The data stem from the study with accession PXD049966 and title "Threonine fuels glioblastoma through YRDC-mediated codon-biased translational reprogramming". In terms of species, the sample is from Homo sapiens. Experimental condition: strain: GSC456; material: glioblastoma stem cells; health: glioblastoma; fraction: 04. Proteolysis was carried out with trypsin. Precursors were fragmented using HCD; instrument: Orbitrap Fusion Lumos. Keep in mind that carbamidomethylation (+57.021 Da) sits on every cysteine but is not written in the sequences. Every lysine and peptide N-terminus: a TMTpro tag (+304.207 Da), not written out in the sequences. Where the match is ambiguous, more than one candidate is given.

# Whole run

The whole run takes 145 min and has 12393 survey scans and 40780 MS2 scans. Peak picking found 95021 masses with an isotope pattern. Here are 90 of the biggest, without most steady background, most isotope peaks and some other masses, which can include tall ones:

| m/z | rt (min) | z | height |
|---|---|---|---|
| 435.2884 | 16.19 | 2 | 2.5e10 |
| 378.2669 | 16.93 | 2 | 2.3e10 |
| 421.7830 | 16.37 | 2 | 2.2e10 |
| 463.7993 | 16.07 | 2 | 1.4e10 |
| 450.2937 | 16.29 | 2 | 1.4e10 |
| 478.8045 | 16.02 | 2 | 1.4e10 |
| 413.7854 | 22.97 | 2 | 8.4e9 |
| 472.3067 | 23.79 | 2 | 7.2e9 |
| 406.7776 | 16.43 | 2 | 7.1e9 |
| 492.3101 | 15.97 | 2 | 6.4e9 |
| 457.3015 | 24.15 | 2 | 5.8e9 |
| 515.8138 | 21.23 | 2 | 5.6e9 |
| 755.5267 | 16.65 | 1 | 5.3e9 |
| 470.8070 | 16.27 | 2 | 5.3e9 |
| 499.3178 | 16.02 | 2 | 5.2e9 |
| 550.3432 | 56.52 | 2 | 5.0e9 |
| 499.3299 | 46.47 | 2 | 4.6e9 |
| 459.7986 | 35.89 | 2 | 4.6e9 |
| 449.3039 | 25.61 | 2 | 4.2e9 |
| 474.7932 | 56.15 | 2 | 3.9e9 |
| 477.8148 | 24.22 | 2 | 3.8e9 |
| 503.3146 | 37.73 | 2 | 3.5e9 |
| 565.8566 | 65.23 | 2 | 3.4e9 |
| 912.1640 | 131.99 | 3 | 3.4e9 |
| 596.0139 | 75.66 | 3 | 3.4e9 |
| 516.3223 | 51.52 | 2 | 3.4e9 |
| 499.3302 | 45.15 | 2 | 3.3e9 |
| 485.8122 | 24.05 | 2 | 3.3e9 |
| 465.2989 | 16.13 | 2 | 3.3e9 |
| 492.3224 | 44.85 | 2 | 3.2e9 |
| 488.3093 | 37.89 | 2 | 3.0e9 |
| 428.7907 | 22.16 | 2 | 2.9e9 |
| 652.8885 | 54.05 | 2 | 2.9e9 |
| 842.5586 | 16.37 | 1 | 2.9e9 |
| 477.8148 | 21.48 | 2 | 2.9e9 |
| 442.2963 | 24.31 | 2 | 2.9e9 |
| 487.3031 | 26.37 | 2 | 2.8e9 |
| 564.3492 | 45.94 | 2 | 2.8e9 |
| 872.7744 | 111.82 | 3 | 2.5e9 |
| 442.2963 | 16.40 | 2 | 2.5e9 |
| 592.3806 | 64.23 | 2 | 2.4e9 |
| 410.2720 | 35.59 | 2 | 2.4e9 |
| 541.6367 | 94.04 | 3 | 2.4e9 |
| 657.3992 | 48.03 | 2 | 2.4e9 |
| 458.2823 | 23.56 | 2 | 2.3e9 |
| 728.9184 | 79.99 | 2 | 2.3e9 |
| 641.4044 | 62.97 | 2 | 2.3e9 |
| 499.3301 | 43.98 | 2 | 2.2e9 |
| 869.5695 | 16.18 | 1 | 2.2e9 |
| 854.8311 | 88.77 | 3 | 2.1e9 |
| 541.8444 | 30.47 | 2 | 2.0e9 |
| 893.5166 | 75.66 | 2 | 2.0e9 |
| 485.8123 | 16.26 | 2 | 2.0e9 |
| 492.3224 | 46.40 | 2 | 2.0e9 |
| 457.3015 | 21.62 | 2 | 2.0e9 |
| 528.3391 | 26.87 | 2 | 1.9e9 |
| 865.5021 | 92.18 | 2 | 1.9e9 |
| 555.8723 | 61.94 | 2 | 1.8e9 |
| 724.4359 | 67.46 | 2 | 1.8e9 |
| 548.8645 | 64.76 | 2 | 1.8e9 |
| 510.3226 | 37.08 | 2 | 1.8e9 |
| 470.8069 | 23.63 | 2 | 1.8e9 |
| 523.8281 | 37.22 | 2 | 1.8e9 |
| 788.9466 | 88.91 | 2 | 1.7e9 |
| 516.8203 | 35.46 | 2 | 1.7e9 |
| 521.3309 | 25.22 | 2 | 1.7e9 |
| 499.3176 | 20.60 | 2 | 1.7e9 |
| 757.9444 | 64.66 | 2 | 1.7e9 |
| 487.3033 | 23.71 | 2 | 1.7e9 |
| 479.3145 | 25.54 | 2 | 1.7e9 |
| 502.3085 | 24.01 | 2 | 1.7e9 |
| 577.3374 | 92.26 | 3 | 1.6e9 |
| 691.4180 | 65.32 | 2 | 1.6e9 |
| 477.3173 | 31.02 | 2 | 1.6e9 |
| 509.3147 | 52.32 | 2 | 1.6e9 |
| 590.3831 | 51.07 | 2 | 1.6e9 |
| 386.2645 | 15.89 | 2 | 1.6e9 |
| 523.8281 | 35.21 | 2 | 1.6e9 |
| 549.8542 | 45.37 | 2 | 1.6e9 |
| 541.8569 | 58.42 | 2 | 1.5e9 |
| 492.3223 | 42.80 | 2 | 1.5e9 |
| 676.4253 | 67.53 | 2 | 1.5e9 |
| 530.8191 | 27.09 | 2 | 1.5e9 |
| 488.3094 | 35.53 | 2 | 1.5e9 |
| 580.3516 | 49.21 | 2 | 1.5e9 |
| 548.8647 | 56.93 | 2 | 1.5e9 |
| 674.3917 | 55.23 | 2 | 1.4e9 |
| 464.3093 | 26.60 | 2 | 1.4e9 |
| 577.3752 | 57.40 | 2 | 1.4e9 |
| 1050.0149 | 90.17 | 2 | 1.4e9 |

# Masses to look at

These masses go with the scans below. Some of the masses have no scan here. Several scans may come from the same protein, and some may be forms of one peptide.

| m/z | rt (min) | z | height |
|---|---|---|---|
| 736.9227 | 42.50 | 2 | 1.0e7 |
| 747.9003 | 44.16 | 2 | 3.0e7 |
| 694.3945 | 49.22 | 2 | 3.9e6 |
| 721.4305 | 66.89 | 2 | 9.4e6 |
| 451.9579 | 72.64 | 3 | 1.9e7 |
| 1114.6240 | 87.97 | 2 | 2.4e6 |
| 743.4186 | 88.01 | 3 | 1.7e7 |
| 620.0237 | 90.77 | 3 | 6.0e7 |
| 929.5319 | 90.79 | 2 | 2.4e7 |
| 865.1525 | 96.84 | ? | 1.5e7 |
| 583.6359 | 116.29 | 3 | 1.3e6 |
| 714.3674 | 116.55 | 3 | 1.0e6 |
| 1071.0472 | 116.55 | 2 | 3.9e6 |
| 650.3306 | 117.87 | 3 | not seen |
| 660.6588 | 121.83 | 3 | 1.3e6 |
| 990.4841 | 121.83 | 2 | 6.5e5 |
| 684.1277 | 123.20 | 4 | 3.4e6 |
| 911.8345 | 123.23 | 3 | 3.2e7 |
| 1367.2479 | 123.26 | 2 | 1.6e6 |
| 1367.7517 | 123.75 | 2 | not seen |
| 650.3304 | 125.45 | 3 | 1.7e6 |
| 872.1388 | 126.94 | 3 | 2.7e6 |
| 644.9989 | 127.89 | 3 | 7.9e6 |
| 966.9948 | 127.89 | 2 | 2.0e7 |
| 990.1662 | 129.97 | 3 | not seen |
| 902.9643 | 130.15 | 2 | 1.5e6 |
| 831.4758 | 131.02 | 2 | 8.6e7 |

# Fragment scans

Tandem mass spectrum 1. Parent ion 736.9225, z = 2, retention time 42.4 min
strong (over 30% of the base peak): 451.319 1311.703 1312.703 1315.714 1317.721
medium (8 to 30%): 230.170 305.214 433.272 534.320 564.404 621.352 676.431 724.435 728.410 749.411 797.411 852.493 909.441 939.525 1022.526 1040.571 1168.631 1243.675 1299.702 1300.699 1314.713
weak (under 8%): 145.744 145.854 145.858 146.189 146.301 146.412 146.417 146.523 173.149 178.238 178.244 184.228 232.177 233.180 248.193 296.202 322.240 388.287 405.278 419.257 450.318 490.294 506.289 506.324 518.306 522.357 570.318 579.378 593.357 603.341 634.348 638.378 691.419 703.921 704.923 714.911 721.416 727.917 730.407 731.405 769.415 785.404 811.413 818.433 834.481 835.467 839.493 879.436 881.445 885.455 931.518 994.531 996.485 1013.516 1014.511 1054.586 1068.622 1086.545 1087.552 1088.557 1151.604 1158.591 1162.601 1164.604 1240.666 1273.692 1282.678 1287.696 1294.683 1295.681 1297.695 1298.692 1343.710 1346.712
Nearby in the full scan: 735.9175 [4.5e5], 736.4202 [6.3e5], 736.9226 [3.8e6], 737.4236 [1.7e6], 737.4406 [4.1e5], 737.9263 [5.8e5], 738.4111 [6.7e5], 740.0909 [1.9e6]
Leading candidate: QTSQCLK, 99%
Annotation: 305.214 -> cleaved tag; 405.278 -> a1; 433.272 -> b1; 451.319 -> y1; 506.324 -> a2; 534.320 -> b2; 564.404 -> y2; 593.357 -> a3; 603.341 -> b3-H2O; 621.352 -> b3; 721.416 -> a4; 724.435 -> y3; 727.917 -> precursor-H2O^2; 728.410 -> precursor-NH3^2; 731.405 -> b4-H2O; 749.411 -> b4; 834.481 -> y4-H2O; 835.467 -> y4-NH3; 852.493 -> y4; 881.445 -> a5; 909.441 -> b5; 939.525 -> y5; 994.531 -> a6; 1022.526 -> b6; 1040.571 -> y6

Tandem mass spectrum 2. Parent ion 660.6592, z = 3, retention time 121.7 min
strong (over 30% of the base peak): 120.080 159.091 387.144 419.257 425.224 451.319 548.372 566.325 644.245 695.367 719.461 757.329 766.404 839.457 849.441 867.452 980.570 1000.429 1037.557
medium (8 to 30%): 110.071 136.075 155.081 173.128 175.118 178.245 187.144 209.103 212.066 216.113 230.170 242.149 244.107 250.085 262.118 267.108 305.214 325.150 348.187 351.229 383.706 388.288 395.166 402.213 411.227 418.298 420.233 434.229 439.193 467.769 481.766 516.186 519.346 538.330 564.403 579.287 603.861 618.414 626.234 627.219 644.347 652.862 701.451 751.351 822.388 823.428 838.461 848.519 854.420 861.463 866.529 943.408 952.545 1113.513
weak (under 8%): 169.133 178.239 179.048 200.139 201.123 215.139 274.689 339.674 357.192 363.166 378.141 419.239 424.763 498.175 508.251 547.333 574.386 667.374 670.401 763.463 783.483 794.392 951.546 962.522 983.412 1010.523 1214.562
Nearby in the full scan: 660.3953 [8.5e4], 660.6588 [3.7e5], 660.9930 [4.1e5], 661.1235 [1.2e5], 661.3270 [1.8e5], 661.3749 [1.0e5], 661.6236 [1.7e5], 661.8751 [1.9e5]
Leading candidate: NFEATLGWLQEHAC, 99%
Annotation: 110.071 -> imm(H); 120.080 -> imm(F); 159.091 -> imm(W); 179.048 -> y1; 187.144 -> internal TL-CO; 209.103 -> internal HA; 215.139 -> internal TL; 216.113 -> internal GW-CO; 242.149 -> internal LQ; 244.107 -> internal GW; 250.085 -> y2; 267.108 -> internal EH; 305.214 -> cleaved tag; 357.192 -> internal LGW; 387.144 -> y3; 395.166 -> internal QEH; 419.257 -> b1; 498.175 -> y4-H2O; 508.251 -> internal LQEH; 516.186 -> y4; 538.330 -> a2; 566.325 -> b2; 626.234 -> y5-H2O; 627.219 -> y5-NH3; 644.245 -> y5; 667.374 -> a3; 695.367 -> b3; 757.329 -> y6; 766.404 -> b4; 839.457 -> a5; 849.441 -> b5-H2O; 867.452 -> b5; 943.408 -> y7; 962.522 -> b6-H2O; 983.412 -> y8-NH3; 1000.429 -> y8; 1037.557 -> b7; 1113.513 -> y9; 1214.562 -> y10

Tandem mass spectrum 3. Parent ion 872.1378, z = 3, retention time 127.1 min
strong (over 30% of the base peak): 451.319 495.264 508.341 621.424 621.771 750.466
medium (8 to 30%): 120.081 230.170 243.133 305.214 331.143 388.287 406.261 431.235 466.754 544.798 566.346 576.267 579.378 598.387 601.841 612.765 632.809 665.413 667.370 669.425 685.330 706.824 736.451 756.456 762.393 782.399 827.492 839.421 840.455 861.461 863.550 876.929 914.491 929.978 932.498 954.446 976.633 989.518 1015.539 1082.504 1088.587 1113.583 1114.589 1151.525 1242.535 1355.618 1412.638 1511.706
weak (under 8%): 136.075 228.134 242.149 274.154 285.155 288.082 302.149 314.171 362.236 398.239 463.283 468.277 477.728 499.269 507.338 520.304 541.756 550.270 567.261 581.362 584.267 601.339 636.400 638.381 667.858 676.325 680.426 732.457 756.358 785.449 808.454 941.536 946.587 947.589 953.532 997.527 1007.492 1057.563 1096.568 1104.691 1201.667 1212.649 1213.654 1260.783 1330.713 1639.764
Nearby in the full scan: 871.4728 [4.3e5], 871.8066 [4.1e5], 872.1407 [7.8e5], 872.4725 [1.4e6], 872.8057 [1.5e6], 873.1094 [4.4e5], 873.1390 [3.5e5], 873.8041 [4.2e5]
Leading candidate: YIGFETVNGDIFICTQK via the M+1 peak, 85%
Annotation: 120.081 -> imm(F); 136.075 -> imm(Y); 305.214 -> cleaved tag; 451.319 -> y1; 468.277 -> b1; 579.378 -> y2; 581.362 -> b2; 638.381 -> b3; 680.426 -> y3; 785.449 -> b4; 840.455 -> y4; 914.491 -> b5; 953.532 -> y5; 997.527 -> b6-H2O; 1015.539 -> b6

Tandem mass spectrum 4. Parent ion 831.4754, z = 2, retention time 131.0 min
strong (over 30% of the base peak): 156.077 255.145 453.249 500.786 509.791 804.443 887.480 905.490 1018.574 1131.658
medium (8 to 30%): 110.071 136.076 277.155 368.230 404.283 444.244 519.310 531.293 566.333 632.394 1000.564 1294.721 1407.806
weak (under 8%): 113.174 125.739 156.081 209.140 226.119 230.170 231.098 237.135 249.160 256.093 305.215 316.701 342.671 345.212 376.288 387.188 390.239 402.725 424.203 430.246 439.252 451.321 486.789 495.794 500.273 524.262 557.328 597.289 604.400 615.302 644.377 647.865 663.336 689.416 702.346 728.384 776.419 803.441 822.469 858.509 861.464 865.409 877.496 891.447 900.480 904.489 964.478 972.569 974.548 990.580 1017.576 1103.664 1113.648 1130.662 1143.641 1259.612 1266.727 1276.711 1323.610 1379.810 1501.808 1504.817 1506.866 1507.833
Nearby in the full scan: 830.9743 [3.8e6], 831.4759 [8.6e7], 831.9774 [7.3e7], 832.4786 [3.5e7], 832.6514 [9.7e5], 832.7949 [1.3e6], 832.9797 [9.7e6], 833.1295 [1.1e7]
Leading candidate: VDIGDTIIYLVH, 99%
Annotation: 110.071 -> imm(H); 136.076 -> imm(Y); 156.077 -> y1; 237.135 -> y2-H2O; 249.160 -> internal IY-CO; 255.145 -> y2; 277.155 -> internal IY; 305.215 -> cleaved tag; 368.230 -> y3; 376.288 -> a1; 387.188 -> internal IGDT; 390.239 -> internal IIY; 404.283 -> b1; 519.310 -> b2; 531.293 -> y4; 604.400 -> a3; 632.394 -> b3; 644.377 -> y5; 689.416 -> b4; 804.443 -> b5; 822.469 -> precursor-H2O^2; 858.509 -> y7; 877.496 -> a6; 887.480 -> b6-H2O; 905.490 -> b6; 990.580 -> a7; 1000.564 -> b7-H2O; 1018.574 -> b7; 1103.664 -> a8; 1113.648 -> b8-H2O; 1131.658 -> b8; 1143.641 -> y10; 1266.727 -> a9; 1276.711 -> b9-H2O; 1294.721 -> b9; 1379.810 -> a10; 1407.806 -> b10; 1506.866 -> b11

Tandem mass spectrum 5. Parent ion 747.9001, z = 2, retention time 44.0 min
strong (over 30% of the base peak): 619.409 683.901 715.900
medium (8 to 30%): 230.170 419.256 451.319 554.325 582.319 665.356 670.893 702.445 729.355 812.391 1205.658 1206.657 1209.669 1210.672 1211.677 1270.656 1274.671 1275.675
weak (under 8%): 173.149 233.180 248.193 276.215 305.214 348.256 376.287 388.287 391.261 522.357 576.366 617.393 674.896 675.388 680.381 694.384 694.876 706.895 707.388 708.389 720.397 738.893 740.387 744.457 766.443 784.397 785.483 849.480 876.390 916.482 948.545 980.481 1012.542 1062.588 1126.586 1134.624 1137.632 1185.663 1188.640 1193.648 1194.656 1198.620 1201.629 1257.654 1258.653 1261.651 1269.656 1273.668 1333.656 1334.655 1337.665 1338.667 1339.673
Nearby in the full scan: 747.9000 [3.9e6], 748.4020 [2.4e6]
Leading candidate: NYM[Oxidation]M[Oxidation]PAK, 99%
Annotation: 305.214 -> cleaved tag; 391.261 -> a1; 419.256 -> b1; 451.319 -> y1; 522.357 -> y2; 554.325 -> a2; 582.319 -> b2; 619.409 -> y3; 665.356 -> b3-CH4SO; 702.445 -> y4-CH4SO; 715.900 -> precursor-CH4SO^2; 729.355 -> b3; 738.893 -> precursor-H2O^2; 766.443 -> y4; 812.391 -> b4-CH4SO; 849.480 -> y5-CH4SO; 876.390 -> b4; 980.481 -> b6-CH4SO; 1012.542 -> y6-CH4SO

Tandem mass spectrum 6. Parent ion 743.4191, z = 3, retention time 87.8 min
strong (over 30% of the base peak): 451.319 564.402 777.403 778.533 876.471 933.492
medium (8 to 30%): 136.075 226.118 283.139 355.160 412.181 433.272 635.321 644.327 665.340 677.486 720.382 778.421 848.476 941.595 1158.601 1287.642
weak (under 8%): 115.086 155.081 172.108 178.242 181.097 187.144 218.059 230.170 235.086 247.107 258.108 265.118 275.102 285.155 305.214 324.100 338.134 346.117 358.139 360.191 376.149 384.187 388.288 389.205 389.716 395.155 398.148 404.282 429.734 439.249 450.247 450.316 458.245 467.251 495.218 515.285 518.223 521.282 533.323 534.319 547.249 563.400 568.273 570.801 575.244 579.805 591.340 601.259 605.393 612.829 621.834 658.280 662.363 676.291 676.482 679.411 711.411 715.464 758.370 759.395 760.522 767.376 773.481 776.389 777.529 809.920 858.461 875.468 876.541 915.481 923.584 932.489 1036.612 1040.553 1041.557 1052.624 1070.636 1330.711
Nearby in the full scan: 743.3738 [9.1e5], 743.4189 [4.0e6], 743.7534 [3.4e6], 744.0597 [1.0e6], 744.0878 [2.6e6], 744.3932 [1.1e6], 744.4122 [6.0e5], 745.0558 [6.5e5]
Leading candidate: QTGEGVGPQEYTLLK, 99%
Annotation: 136.075 -> imm(Y); 155.081 -> internal GP; 226.118 -> internal PQ; 247.107 -> internal YT-H2O; 258.108 -> internal QE; 265.118 -> internal YT; 283.139 -> internal GPQ; 305.214 -> cleaved tag; 355.160 -> internal PQE; 412.181 -> internal GPQE; 433.272 -> b1; 451.319 -> y1; 518.223 -> internal PQEY; 534.319 -> b2; 564.402 -> y2; 591.340 -> b3; 677.486 -> y3; 720.382 -> b4; 759.395 -> b5-H2O; 760.522 -> y4-H2O; 777.403 -> b5; 778.533 -> y4; 848.476 -> a6; 858.461 -> b6-H2O; 876.471 -> b6; 915.481 -> b7-H2O; 923.584 -> y5-H2O; 933.492 -> b7; 941.595 -> y5; 1052.624 -> y6-H2O; 1070.636 -> y6; 1158.601 -> b9; 1287.642 -> b10

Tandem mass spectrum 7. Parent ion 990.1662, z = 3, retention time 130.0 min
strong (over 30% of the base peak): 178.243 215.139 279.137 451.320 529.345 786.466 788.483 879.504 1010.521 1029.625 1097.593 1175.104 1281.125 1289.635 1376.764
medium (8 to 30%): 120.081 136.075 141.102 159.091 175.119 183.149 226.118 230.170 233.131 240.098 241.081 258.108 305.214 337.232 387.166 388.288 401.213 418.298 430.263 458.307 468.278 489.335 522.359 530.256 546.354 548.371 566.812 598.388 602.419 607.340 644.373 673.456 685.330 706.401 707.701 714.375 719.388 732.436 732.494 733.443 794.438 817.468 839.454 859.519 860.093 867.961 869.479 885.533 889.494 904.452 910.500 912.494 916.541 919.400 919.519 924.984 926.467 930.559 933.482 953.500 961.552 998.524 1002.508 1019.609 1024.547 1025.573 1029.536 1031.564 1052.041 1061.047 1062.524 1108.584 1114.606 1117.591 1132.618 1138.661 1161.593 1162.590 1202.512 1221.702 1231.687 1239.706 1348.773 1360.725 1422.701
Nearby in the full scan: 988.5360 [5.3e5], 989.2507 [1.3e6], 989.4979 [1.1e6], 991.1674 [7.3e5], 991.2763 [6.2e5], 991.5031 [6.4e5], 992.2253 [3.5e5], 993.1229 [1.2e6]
Leading candidate: LALADAGDTVEDANFVEAM[Oxidation]ADAGILR, 99%
Annotation: 120.081 -> imm(F); 175.119 -> y1; 258.108 -> internal ADA; 305.214 -> cleaved tag; 418.298 -> b1; 458.307 -> y4; 489.335 -> b2; 529.345 -> y5; 602.419 -> b3; 644.373 -> y6; 673.456 -> b4; 788.483 -> b5; 859.519 -> b6; 869.479 -> y9-CH4SO; 916.541 -> b7; 933.482 -> y9; 998.524 -> y10-CH4SO; 1031.564 -> b8; 1062.524 -> y10; 1097.593 -> y11-CH4SO; 1114.606 -> b9-H2O; 1132.618 -> b9; 1161.593 -> y11; 1162.590 -> y11 M+1; 1231.687 -> b10; 1360.725 -> b11; 1422.701 -> y13
Looks chimeric with: QLWFPSNYVEEM[Oxidation]VNPVALEPER, 3+, precursor 989.83. Ions: 401.213 -> y3; 530.256 -> y4; 546.354 -> b2; 714.375 -> y6; 732.436 -> b3; 879.504 -> b4; 910.500 -> y8; 1024.547 -> y9

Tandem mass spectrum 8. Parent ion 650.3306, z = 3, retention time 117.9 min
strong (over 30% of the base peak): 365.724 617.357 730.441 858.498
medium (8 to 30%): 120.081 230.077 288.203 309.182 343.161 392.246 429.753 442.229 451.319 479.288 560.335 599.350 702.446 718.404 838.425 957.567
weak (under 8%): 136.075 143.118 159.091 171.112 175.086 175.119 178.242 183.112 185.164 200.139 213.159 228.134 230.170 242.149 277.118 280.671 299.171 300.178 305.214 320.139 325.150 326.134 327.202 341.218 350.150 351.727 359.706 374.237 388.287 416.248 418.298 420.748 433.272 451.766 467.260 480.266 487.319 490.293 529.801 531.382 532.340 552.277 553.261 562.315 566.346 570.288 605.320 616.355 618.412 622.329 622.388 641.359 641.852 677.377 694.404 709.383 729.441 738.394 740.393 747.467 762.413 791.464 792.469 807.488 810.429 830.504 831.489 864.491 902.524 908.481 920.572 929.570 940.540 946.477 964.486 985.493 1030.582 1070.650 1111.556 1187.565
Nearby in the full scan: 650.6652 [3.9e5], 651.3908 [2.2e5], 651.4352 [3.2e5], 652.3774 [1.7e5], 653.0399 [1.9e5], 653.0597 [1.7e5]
Leading candidate: QEFEFW[Oxidation]YPVDLR, 40%
Annotation: 120.081 -> imm(F); 136.075 -> imm(Y); 159.091 -> imm(W); 175.119 -> y1; 288.203 -> y2; 300.178 -> y5^2; 305.214 -> cleaved tag; 433.272 -> b1; 562.315 -> b2; 599.350 -> y5; 709.383 -> b3; 762.413 -> y6; 810.429 -> a4; 838.425 -> b4; 946.477 -> y7-H2O; 964.486 -> y7; 985.493 -> b5; 1111.556 -> y8; 1187.565 -> b6

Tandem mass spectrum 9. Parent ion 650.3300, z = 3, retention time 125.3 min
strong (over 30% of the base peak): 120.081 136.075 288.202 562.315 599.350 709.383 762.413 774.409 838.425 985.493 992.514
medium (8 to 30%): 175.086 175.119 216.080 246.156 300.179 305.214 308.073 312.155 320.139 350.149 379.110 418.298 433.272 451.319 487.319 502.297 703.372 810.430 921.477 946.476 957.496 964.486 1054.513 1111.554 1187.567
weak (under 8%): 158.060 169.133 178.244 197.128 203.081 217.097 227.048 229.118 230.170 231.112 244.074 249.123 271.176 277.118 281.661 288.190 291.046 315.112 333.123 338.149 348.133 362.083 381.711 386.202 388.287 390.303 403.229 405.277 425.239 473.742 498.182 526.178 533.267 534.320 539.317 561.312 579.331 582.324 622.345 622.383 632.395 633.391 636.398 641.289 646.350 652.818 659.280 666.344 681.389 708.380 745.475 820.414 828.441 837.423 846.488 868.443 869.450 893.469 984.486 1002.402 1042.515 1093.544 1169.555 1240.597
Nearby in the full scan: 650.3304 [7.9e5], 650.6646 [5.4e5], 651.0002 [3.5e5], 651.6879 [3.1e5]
Leading candidate: QEFEFW[Oxidation]YPVDLR, 90%
Annotation: 120.081 -> imm(F); 136.075 -> imm(Y); 169.133 -> internal PV-CO; 175.119 -> y1; 197.128 -> internal PV; 229.118 -> internal DL; 249.123 -> internal EF-CO; 271.176 -> y2-NH3; 277.118 -> internal EF; 288.202 -> y2; 300.179 -> y5^2; 305.214 -> cleaved tag; 312.155 -> internal PVD; 350.149 -> internal FW[Oxidation]; 381.711 -> y6^2; 386.202 -> y3-NH3; 403.229 -> y3; 405.277 -> a1; 425.239 -> internal PVDL; 433.272 -> b1; 473.742 -> y7-H2O^2; 502.297 -> y4; 534.320 -> a2; 562.315 -> b2; 582.324 -> y5-NH3; 599.350 -> y5; 681.389 -> a3; 709.383 -> b3; 762.413 -> y6; 810.430 -> a4; 820.414 -> b4-H2O; 838.425 -> b4; 946.476 -> y7-H2O; 957.496 -> a5; 964.486 -> y7; 985.493 -> b5; 1093.544 -> y8-H2O; 1111.554 -> y8; 1169.555 -> b6-H2O; 1187.567 -> b6; 1240.597 -> y9

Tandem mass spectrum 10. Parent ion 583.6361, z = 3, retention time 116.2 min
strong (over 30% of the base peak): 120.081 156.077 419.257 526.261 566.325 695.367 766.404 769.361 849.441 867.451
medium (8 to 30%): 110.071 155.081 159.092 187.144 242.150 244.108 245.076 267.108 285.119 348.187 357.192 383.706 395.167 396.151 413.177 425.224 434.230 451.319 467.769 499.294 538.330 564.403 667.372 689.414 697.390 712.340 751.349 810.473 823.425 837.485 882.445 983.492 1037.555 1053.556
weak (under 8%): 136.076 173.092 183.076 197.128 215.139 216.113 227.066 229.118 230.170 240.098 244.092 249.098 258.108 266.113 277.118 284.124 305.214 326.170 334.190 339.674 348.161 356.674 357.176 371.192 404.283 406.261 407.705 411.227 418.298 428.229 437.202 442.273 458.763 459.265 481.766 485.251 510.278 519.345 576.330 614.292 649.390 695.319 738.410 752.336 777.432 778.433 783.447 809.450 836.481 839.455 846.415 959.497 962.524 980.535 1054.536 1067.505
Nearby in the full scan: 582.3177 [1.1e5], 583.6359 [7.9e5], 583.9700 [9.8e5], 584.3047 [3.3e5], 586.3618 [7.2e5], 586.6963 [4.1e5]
Relative to scan 2, the neutral mass is about 231.07 Da lighter. The peaks in common include scan 2's b1, b2, b3, b4, b5 and b7. Shifted by that mass: scan 2's y3 to 156.077 (y1 here), y4 to 285.119 (y2 here), y5 to 413.177 (y3 here), y6 to 526.261 (y4 here), y7 to 712.340 (y5 here).
Leading candidate: NFEATLGWLQEH, 99%
Annotation: 110.071 -> imm(H); 120.081 -> imm(F); 155.081 -> internal AT-H2O; 156.077 -> y1; 159.092 -> imm(W); 173.092 -> internal AT; 187.144 -> internal TL-CO; 197.128 -> internal TL-H2O; 215.139 -> internal TL; 216.113 -> internal GW-CO; 240.098 -> internal QE-H2O; 242.150 -> internal LQ; 244.108 -> internal GW; 258.108 -> internal QE; 267.108 -> y2-H2O; 277.118 -> internal FE; 285.119 -> y2; 305.214 -> cleaved tag; 348.161 -> y5-NH3^2; 356.674 -> y5^2; 357.192 -> internal LGW; 371.192 -> internal LQE; 395.167 -> y3-H2O; 396.151 -> y3-NH3; 413.177 -> y3; 419.257 -> b1; 428.229 -> internal WLQ; 485.251 -> internal GWLQ; 526.261 -> y4; 538.330 -> a2; 566.325 -> b2; 667.372 -> a3; 695.319 -> y5-NH3; 695.367 -> b3; 712.340 -> y5; 738.410 -> a4; 751.349 -> y6-H2O; 752.336 -> y6-NH3; 766.404 -> b4; 769.361 -> y6; 839.455 -> a5; 849.441 -> b5-H2O; 867.451 -> b5; 882.445 -> y7; 962.524 -> b6-H2O; 980.535 -> b6; 983.492 -> y8; 1037.555 -> b7; 1054.536 -> y9

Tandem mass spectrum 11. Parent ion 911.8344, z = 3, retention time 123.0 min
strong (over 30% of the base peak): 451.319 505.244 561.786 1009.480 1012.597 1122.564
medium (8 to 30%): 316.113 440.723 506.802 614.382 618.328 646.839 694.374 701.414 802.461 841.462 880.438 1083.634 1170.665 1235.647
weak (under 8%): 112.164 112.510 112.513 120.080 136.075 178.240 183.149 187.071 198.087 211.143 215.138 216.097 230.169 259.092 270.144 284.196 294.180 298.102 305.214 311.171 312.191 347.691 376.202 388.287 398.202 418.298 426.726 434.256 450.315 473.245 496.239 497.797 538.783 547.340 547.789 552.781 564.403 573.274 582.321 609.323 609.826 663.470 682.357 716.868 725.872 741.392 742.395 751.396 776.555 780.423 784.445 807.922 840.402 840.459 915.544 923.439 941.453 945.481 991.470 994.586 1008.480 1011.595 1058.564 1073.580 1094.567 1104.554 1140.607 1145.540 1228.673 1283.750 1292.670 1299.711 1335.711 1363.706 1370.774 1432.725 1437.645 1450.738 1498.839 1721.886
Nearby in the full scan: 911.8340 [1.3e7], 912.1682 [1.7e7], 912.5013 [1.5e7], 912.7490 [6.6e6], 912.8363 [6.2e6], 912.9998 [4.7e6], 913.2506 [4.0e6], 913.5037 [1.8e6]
Leading candidate: ELM[Oxidation]GEEILGASLSAPLTSYK, 99%
Annotation: 136.075 -> imm(Y); 183.149 -> internal PL-CO; 187.071 -> internal GE; 198.087 -> internal GAS-H2O; 211.143 -> internal PL; 215.138 -> internal LT; 216.097 -> internal GAS; 259.092 -> internal EE; 284.196 -> internal ILG; 294.180 -> internal PLT-H2O; 298.102 -> internal GEE-H2O; 305.214 -> cleaved tag; 312.191 -> internal PLT; 316.113 -> internal GEE; 434.256 -> b1; 451.319 -> y1; 497.797 -> y6-H2O^2; 506.802 -> y6^2; 547.340 -> b2; 614.382 -> y2; 694.374 -> b3; 701.414 -> y3; 751.396 -> b4; 784.445 -> y4-H2O; 802.461 -> y4; 880.438 -> b5; 915.544 -> y5; 945.481 -> b6-CH4SO; 991.470 -> b6-H2O; 994.586 -> y6-H2O; 1009.480 -> b6; 1012.597 -> y6; 1058.564 -> b7-CH4SO; 1083.634 -> y7; 1094.567 -> a7; 1104.554 -> b7-H2O; 1122.564 -> b7; 1170.665 -> y8; 1228.673 -> b9-CH4SO; 1235.647 -> b8; 1283.750 -> y9; 1292.670 -> b9; 1299.711 -> b10-CH4SO; 1335.711 -> a10; 1363.706 -> b10; 1370.774 -> y10; 1432.725 -> b11-H2O; 1450.738 -> b11; 1498.839 -> y12; 1721.886 -> b14
Looks chimeric with: YNEETFGYEVPIKEEGDYVLVLK, 4+, precursor 912.50. Ions: 564.403 -> y2; 582.321 -> b2; 663.470 -> y3; 776.555 -> y4; 840.402 -> b4; 941.453 -> b5; 1145.540 -> b7; 1437.645 -> b9

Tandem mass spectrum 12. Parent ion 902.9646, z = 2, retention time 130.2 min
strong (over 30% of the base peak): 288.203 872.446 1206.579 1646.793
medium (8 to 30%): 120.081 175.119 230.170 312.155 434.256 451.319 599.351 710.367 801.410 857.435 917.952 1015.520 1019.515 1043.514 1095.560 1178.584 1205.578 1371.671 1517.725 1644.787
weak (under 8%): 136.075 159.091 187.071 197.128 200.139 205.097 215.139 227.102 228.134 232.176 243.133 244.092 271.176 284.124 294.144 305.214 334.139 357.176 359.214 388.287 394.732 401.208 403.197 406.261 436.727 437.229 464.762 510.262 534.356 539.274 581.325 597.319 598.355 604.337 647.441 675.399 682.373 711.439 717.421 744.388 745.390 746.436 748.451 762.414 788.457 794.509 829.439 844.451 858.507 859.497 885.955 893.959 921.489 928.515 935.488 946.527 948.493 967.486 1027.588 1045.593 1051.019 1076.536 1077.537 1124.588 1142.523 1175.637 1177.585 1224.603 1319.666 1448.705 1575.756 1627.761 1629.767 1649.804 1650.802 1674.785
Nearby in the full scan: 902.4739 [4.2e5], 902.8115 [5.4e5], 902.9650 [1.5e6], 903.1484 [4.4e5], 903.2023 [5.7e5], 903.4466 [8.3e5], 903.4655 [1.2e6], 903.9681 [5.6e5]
Against scan 9, this peptide measures about 144.05 Da lighter. The peaks in common include scan 9's y1, y2, y5 and y6. Moved by the same mass: scan 9's b6 to 1043.514 (b5 here).
Leading candidate: EFEFWYPVDLR, 99%
Annotation: 120.081 -> imm(F); 136.075 -> imm(Y); 159.091 -> imm(W); 175.119 -> y1; 197.128 -> internal PV; 271.176 -> y2-NH3; 288.203 -> y2; 305.214 -> cleaved tag; 312.155 -> internal PVD; 406.261 -> a1; 434.256 -> b1; 539.274 -> y8-H2O^2; 581.325 -> b2; 599.351 -> y5; 682.373 -> a3; 710.367 -> b3; 745.390 -> y6-NH3; 762.414 -> y6; 829.439 -> a4; 857.435 -> b4; 893.959 -> precursor-H2O^2; 948.493 -> y7; 1015.520 -> a5; 1043.514 -> b5; 1095.560 -> y8; 1178.584 -> a6; 1206.579 -> b6; 1224.603 -> y9; 1371.671 -> y10; 1517.725 -> b9

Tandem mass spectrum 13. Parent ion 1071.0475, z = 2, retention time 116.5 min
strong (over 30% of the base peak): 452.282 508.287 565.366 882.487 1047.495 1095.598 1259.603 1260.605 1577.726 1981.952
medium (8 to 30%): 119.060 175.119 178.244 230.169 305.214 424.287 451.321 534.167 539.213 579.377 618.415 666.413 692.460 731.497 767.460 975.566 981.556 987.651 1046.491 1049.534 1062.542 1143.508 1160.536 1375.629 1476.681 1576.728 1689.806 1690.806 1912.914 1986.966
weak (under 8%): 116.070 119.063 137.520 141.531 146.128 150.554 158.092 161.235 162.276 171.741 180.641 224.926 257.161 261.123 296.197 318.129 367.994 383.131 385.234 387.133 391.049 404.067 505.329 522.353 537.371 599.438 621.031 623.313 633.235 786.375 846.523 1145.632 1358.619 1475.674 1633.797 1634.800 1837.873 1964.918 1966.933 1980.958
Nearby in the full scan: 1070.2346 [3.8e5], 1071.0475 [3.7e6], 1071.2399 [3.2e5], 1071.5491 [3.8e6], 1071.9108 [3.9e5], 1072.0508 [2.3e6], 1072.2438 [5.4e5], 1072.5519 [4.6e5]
Leading candidate: FITTDVNPYYDSFVR, 99%
Annotation: 158.092 -> y1-NH3; 175.119 -> y1; 257.161 -> y2-NH3; 261.123 -> internal PY; 305.214 -> cleaved tag; 318.129 -> internal TTD; 424.287 -> a1; 452.282 -> b1; 508.287 -> y4; 537.371 -> a2; 539.213 -> internal PYYD; 565.366 -> b2; 623.313 -> y5; 666.413 -> b3; 767.460 -> b4; 786.375 -> y6; 882.487 -> b5; 981.556 -> b6; 1046.491 -> y8; 1047.495 -> y8 M+1; 1062.542 -> precursor-NH3^2; 1095.598 -> b7; 1143.508 -> y9-NH3; 1160.536 -> y9; 1259.603 -> y10; 1475.674 -> y12; 1576.728 -> y13; 1633.797 -> b11; 1634.800 -> b11 M+1; 1689.806 -> y14

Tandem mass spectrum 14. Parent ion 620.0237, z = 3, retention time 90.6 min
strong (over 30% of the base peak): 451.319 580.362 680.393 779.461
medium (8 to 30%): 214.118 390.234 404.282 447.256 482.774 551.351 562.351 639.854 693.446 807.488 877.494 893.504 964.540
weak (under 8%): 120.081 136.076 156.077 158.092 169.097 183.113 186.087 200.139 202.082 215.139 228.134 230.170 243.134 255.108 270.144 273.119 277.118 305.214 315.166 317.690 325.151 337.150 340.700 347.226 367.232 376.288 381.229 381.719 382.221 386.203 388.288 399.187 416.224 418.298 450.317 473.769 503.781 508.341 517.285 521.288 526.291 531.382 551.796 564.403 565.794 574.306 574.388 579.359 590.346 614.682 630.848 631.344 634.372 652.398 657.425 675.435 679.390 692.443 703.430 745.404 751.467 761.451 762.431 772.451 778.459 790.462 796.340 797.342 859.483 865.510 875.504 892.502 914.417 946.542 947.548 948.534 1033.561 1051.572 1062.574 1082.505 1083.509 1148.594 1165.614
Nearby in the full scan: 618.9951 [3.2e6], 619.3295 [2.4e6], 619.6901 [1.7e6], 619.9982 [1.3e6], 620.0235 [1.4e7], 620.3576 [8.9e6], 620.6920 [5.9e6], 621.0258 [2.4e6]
Leading candidate: VFEVNASNLEK, 99%
Annotation: 120.081 -> imm(F); 158.092 -> internal NA-CO; 186.087 -> internal NA; 200.139 -> internal NL-CO; 202.082 -> internal SN; 214.118 -> internal VN; 215.139 -> internal LE-CO; 228.134 -> internal NL; 243.134 -> internal LE; 255.108 -> internal NAS-H2O; 273.119 -> internal NAS; 277.118 -> internal FE; 305.214 -> cleaved tag; 315.166 -> internal SNL; 347.226 -> y3^2; 376.288 -> a1; 386.203 -> internal ASNL; 404.282 -> b1; 451.319 -> y1; 551.351 -> b2; 562.351 -> y2-H2O; 580.362 -> y2; 652.398 -> a3; 675.435 -> y3-H2O; 680.393 -> b3; 693.446 -> y3; 751.467 -> a4; 761.451 -> b4-H2O; 779.461 -> b4; 790.462 -> y4-NH3; 807.488 -> y4; 865.510 -> a5; 877.494 -> y5-NH3; 893.504 -> b5; 947.548 -> y6-H2O; 948.534 -> y6-NH3; 964.540 -> b6; 1033.561 -> b7-H2O; 1051.572 -> b7; 1062.574 -> y7-NH3; 1148.594 -> b8-NH3; 1165.614 -> b8

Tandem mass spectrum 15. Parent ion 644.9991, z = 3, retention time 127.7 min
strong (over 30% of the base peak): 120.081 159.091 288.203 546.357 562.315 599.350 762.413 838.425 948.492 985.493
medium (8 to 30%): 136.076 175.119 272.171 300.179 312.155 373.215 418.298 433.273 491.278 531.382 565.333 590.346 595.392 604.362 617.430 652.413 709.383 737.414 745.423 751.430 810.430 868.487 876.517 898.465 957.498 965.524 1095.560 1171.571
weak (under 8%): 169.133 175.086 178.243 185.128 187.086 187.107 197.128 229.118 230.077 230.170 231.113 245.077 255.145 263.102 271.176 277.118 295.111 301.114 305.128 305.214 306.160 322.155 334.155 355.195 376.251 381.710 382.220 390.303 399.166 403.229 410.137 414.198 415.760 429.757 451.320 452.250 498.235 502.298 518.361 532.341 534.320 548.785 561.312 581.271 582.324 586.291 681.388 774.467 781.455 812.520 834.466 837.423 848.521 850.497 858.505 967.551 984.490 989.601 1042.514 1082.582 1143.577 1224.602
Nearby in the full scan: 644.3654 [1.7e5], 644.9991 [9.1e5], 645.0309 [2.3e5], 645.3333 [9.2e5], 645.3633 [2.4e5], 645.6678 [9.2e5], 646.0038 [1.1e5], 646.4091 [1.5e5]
Compared with scan 9, the neutral mass is about 15.99 Da lighter. Recurring here: that scan's y1, y2, y3, y4, y5, y5^2, y6 and y6^2. Shifted by that mass: that scan's b6 to 1171.571, y7 to 948.492, y8 to 1095.560, y9 to 1224.602.
Leading candidate: QEFEFWYPVDLR, 99%
Annotation: 120.081 -> imm(F); 136.076 -> imm(Y); 159.091 -> imm(W); 169.133 -> internal PV-CO; 175.119 -> y1; 197.128 -> internal PV; 229.118 -> internal DL; 271.176 -> y2-NH3; 277.118 -> internal EF; 288.203 -> y2; 300.179 -> y5^2; 305.214 -> cleaved tag; 306.160 -> internal FW-CO; 312.155 -> internal PVD; 334.155 -> internal FW; 381.710 -> y6^2; 403.229 -> y3; 433.273 -> b1; 502.298 -> y4; 534.320 -> a2; 562.315 -> b2; 582.324 -> y5-NH3; 599.350 -> y5; 681.388 -> a3; 709.383 -> b3; 762.413 -> y6; 810.430 -> a4; 838.425 -> b4; 948.492 -> y7; 957.498 -> a5; 985.493 -> b5; 1095.560 -> y8; 1143.577 -> a6; 1171.571 -> b6; 1224.602 -> y9
Looks chimeric with: IGDFIDVSEGPLIPR, 3+, precursor 644.70. Ions: 272.171 -> y2; 590.346 -> b3; 595.392 -> y5; 652.413 -> y6; 737.414 -> b4; 781.455 -> y7; 850.497 -> b5; 868.487 -> y8; 965.524 -> b6; 967.551 -> y9; 1082.582 -> y10

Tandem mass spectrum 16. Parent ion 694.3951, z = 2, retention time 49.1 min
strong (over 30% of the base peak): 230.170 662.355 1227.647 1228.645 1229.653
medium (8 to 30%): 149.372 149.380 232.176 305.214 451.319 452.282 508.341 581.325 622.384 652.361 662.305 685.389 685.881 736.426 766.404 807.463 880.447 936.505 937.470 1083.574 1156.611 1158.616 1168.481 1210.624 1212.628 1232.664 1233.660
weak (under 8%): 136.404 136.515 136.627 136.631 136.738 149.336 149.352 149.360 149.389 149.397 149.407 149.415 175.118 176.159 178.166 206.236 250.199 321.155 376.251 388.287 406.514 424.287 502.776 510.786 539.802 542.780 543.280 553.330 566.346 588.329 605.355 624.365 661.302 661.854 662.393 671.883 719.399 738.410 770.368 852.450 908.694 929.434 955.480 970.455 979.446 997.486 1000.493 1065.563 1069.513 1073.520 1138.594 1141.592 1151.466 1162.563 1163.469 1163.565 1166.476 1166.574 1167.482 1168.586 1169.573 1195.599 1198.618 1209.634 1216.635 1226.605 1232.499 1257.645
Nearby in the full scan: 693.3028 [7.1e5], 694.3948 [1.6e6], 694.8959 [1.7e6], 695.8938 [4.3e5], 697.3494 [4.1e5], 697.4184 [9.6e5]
Leading candidate: FEANNGK, 99%
Annotation: 305.214 -> cleaved tag; 424.287 -> a1; 451.319 -> y1; 452.282 -> b1; 508.341 -> y2; 553.330 -> a2; 581.325 -> b2; 605.355 -> y3-NH3; 622.384 -> y3; 624.365 -> a3; 652.361 -> b3; 685.389 -> precursor-H2O^2; 685.881 -> precursor-NH3^2; 719.399 -> y4-NH3; 736.426 -> y4; 738.410 -> a4; 766.404 -> b4; 807.463 -> y5; 852.450 -> a5; 880.447 -> b5; 936.505 -> y6; 937.470 -> b6

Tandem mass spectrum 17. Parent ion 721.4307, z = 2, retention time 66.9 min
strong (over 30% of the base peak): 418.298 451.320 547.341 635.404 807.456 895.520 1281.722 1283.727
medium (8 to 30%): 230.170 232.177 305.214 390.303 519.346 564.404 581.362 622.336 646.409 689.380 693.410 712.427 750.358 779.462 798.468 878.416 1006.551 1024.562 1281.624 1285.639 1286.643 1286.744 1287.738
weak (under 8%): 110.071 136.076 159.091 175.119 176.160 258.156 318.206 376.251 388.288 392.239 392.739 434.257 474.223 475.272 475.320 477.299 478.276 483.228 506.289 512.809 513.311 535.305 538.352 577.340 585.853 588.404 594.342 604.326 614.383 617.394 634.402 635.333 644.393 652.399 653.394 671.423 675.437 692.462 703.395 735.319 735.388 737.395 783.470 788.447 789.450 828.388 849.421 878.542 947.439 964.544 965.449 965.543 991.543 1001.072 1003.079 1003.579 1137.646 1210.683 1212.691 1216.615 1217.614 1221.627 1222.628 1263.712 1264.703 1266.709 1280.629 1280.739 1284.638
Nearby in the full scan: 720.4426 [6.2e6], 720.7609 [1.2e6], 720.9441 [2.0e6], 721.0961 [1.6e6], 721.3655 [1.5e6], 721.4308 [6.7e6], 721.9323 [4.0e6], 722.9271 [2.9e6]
Leading candidate: LEPYPSK, 99%
Annotation: 136.076 -> imm(Y); 305.214 -> cleaved tag; 390.303 -> a1; 418.298 -> b1; 451.320 -> y1; 519.346 -> a2; 538.352 -> y2; 547.341 -> b2; 617.394 -> y3-H2O; 635.404 -> y3; 644.393 -> b3; 712.427 -> precursor-H2O^2; 779.462 -> a4; 789.450 -> b4-H2O; 798.468 -> y4; 807.456 -> b4; 895.520 -> y5; 991.543 -> b6; 1006.551 -> y6-H2O; 1024.562 -> y6

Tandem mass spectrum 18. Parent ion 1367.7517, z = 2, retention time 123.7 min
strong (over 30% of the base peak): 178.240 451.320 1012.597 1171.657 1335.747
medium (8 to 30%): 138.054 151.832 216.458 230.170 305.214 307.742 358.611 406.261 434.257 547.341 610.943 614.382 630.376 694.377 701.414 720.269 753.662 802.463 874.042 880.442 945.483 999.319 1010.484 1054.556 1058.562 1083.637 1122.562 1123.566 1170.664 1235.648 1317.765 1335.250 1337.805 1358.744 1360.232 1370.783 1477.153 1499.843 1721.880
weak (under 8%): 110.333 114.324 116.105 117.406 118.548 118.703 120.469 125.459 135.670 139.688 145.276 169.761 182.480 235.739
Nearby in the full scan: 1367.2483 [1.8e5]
Leading candidate: ELM[Oxidation]GEEILGASLSAPLTSYK via the M+1 peak, 99%
Annotation: 305.214 -> cleaved tag; 406.261 -> a1; 434.257 -> b1; 451.320 -> y1; 547.341 -> b2; 614.382 -> y2; 630.376 -> b3-CH4SO; 694.377 -> b3; 701.414 -> y3; 802.463 -> y4; 880.442 -> b5; 945.483 -> b6-CH4SO; 1012.597 -> y6; 1058.562 -> b7-CH4SO; 1083.637 -> y7; 1122.562 -> b7; 1123.566 -> b7 M+1; 1170.664 -> y8; 1171.657 -> b8-CH4SO; 1235.648 -> b8; 1335.250 -> precursor-CH4SO^2; 1335.747 -> precursor-CH4SO^2 M+1; 1358.744 -> precursor-NH3^2; 1370.783 -> y10; 1721.880 -> b14

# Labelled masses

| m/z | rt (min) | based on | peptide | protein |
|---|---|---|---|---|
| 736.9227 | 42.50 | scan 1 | QTSQCLK | LARS1 |
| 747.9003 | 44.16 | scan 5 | NYM[Oxidation]M[Oxidation]PAK | LARS1 |
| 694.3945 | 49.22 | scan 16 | FEANNGK | LARS1 |
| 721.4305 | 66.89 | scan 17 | LEPYPSK | LARS1 |
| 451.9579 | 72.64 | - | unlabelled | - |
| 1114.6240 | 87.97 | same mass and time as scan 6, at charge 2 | QTGEGVGPQEYTLLK | LARS1 |
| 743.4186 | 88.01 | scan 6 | QTGEGVGPQEYTLLK | LARS1 |
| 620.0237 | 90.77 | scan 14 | VFEVNASNLEK | LARS1 |
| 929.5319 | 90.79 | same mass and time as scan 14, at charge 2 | VFEVNASNLEK | LARS1 |
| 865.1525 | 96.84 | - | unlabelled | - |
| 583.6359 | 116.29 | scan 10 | NFEATLGWLQEH | LARS1 |
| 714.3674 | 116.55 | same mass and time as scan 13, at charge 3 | FITTDVNPYYDSFVR | LARS1 |
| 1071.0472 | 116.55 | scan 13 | FITTDVNPYYDSFVR | LARS1 |
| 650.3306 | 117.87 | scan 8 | QEFEFW[Oxidation]YPVDLR (only a guess) | LARS1, if the peptide is right |
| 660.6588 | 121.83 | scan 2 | NFEATLGWLQEHAC | LARS1 |
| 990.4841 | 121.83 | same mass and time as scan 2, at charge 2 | NFEATLGWLQEHAC | LARS1 |
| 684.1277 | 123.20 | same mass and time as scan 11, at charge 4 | ELM[Oxidation]GEEILGASLSAPLTSYK | LARS1 |
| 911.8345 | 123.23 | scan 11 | ELM[Oxidation]GEEILGASLSAPLTSYK | LARS1 |
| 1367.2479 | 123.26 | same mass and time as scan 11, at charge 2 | ELM[Oxidation]GEEILGASLSAPLTSYK | LARS1 |
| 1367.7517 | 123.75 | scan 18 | ELM[Oxidation]GEEILGASLSAPLTSYK via the M+1 peak | LARS1 |
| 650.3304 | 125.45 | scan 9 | QEFEFW[Oxidation]YPVDLR | LARS1 |
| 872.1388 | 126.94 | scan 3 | YIGFETVNGDIFICTQK via the M+1 peak | LARS1 |
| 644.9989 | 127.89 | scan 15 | QEFEFWYPVDLR | LARS1 |
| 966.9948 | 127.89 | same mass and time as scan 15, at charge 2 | QEFEFWYPVDLR | LARS1 |
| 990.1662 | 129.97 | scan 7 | LALADAGDTVEDANFVEAM[Oxidation]ADAGILR | LARS1 |
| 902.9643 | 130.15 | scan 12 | EFEFWYPVDLR | LARS1 |
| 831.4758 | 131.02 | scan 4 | VDIGDTIIYLVH | LARS1 |

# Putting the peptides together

- Scans 1, 2, 3, 4, 5, 6, 7, 9, 10, 11, 12, 13, 14, 15, 16, 17 and 18: 15 peptides of Leucine--tRNA ligase, cytoplasmic (LARS1, Q9P2J5). These scans cover residues 29-39, 205-219, 254-268, 272-278, 313-329, 351-370, 542-548, 560-573, 660-671, 741-766, 915-921, 959-965 and 1165-1176 of its 1176 residues. Scan 8 may belong here too.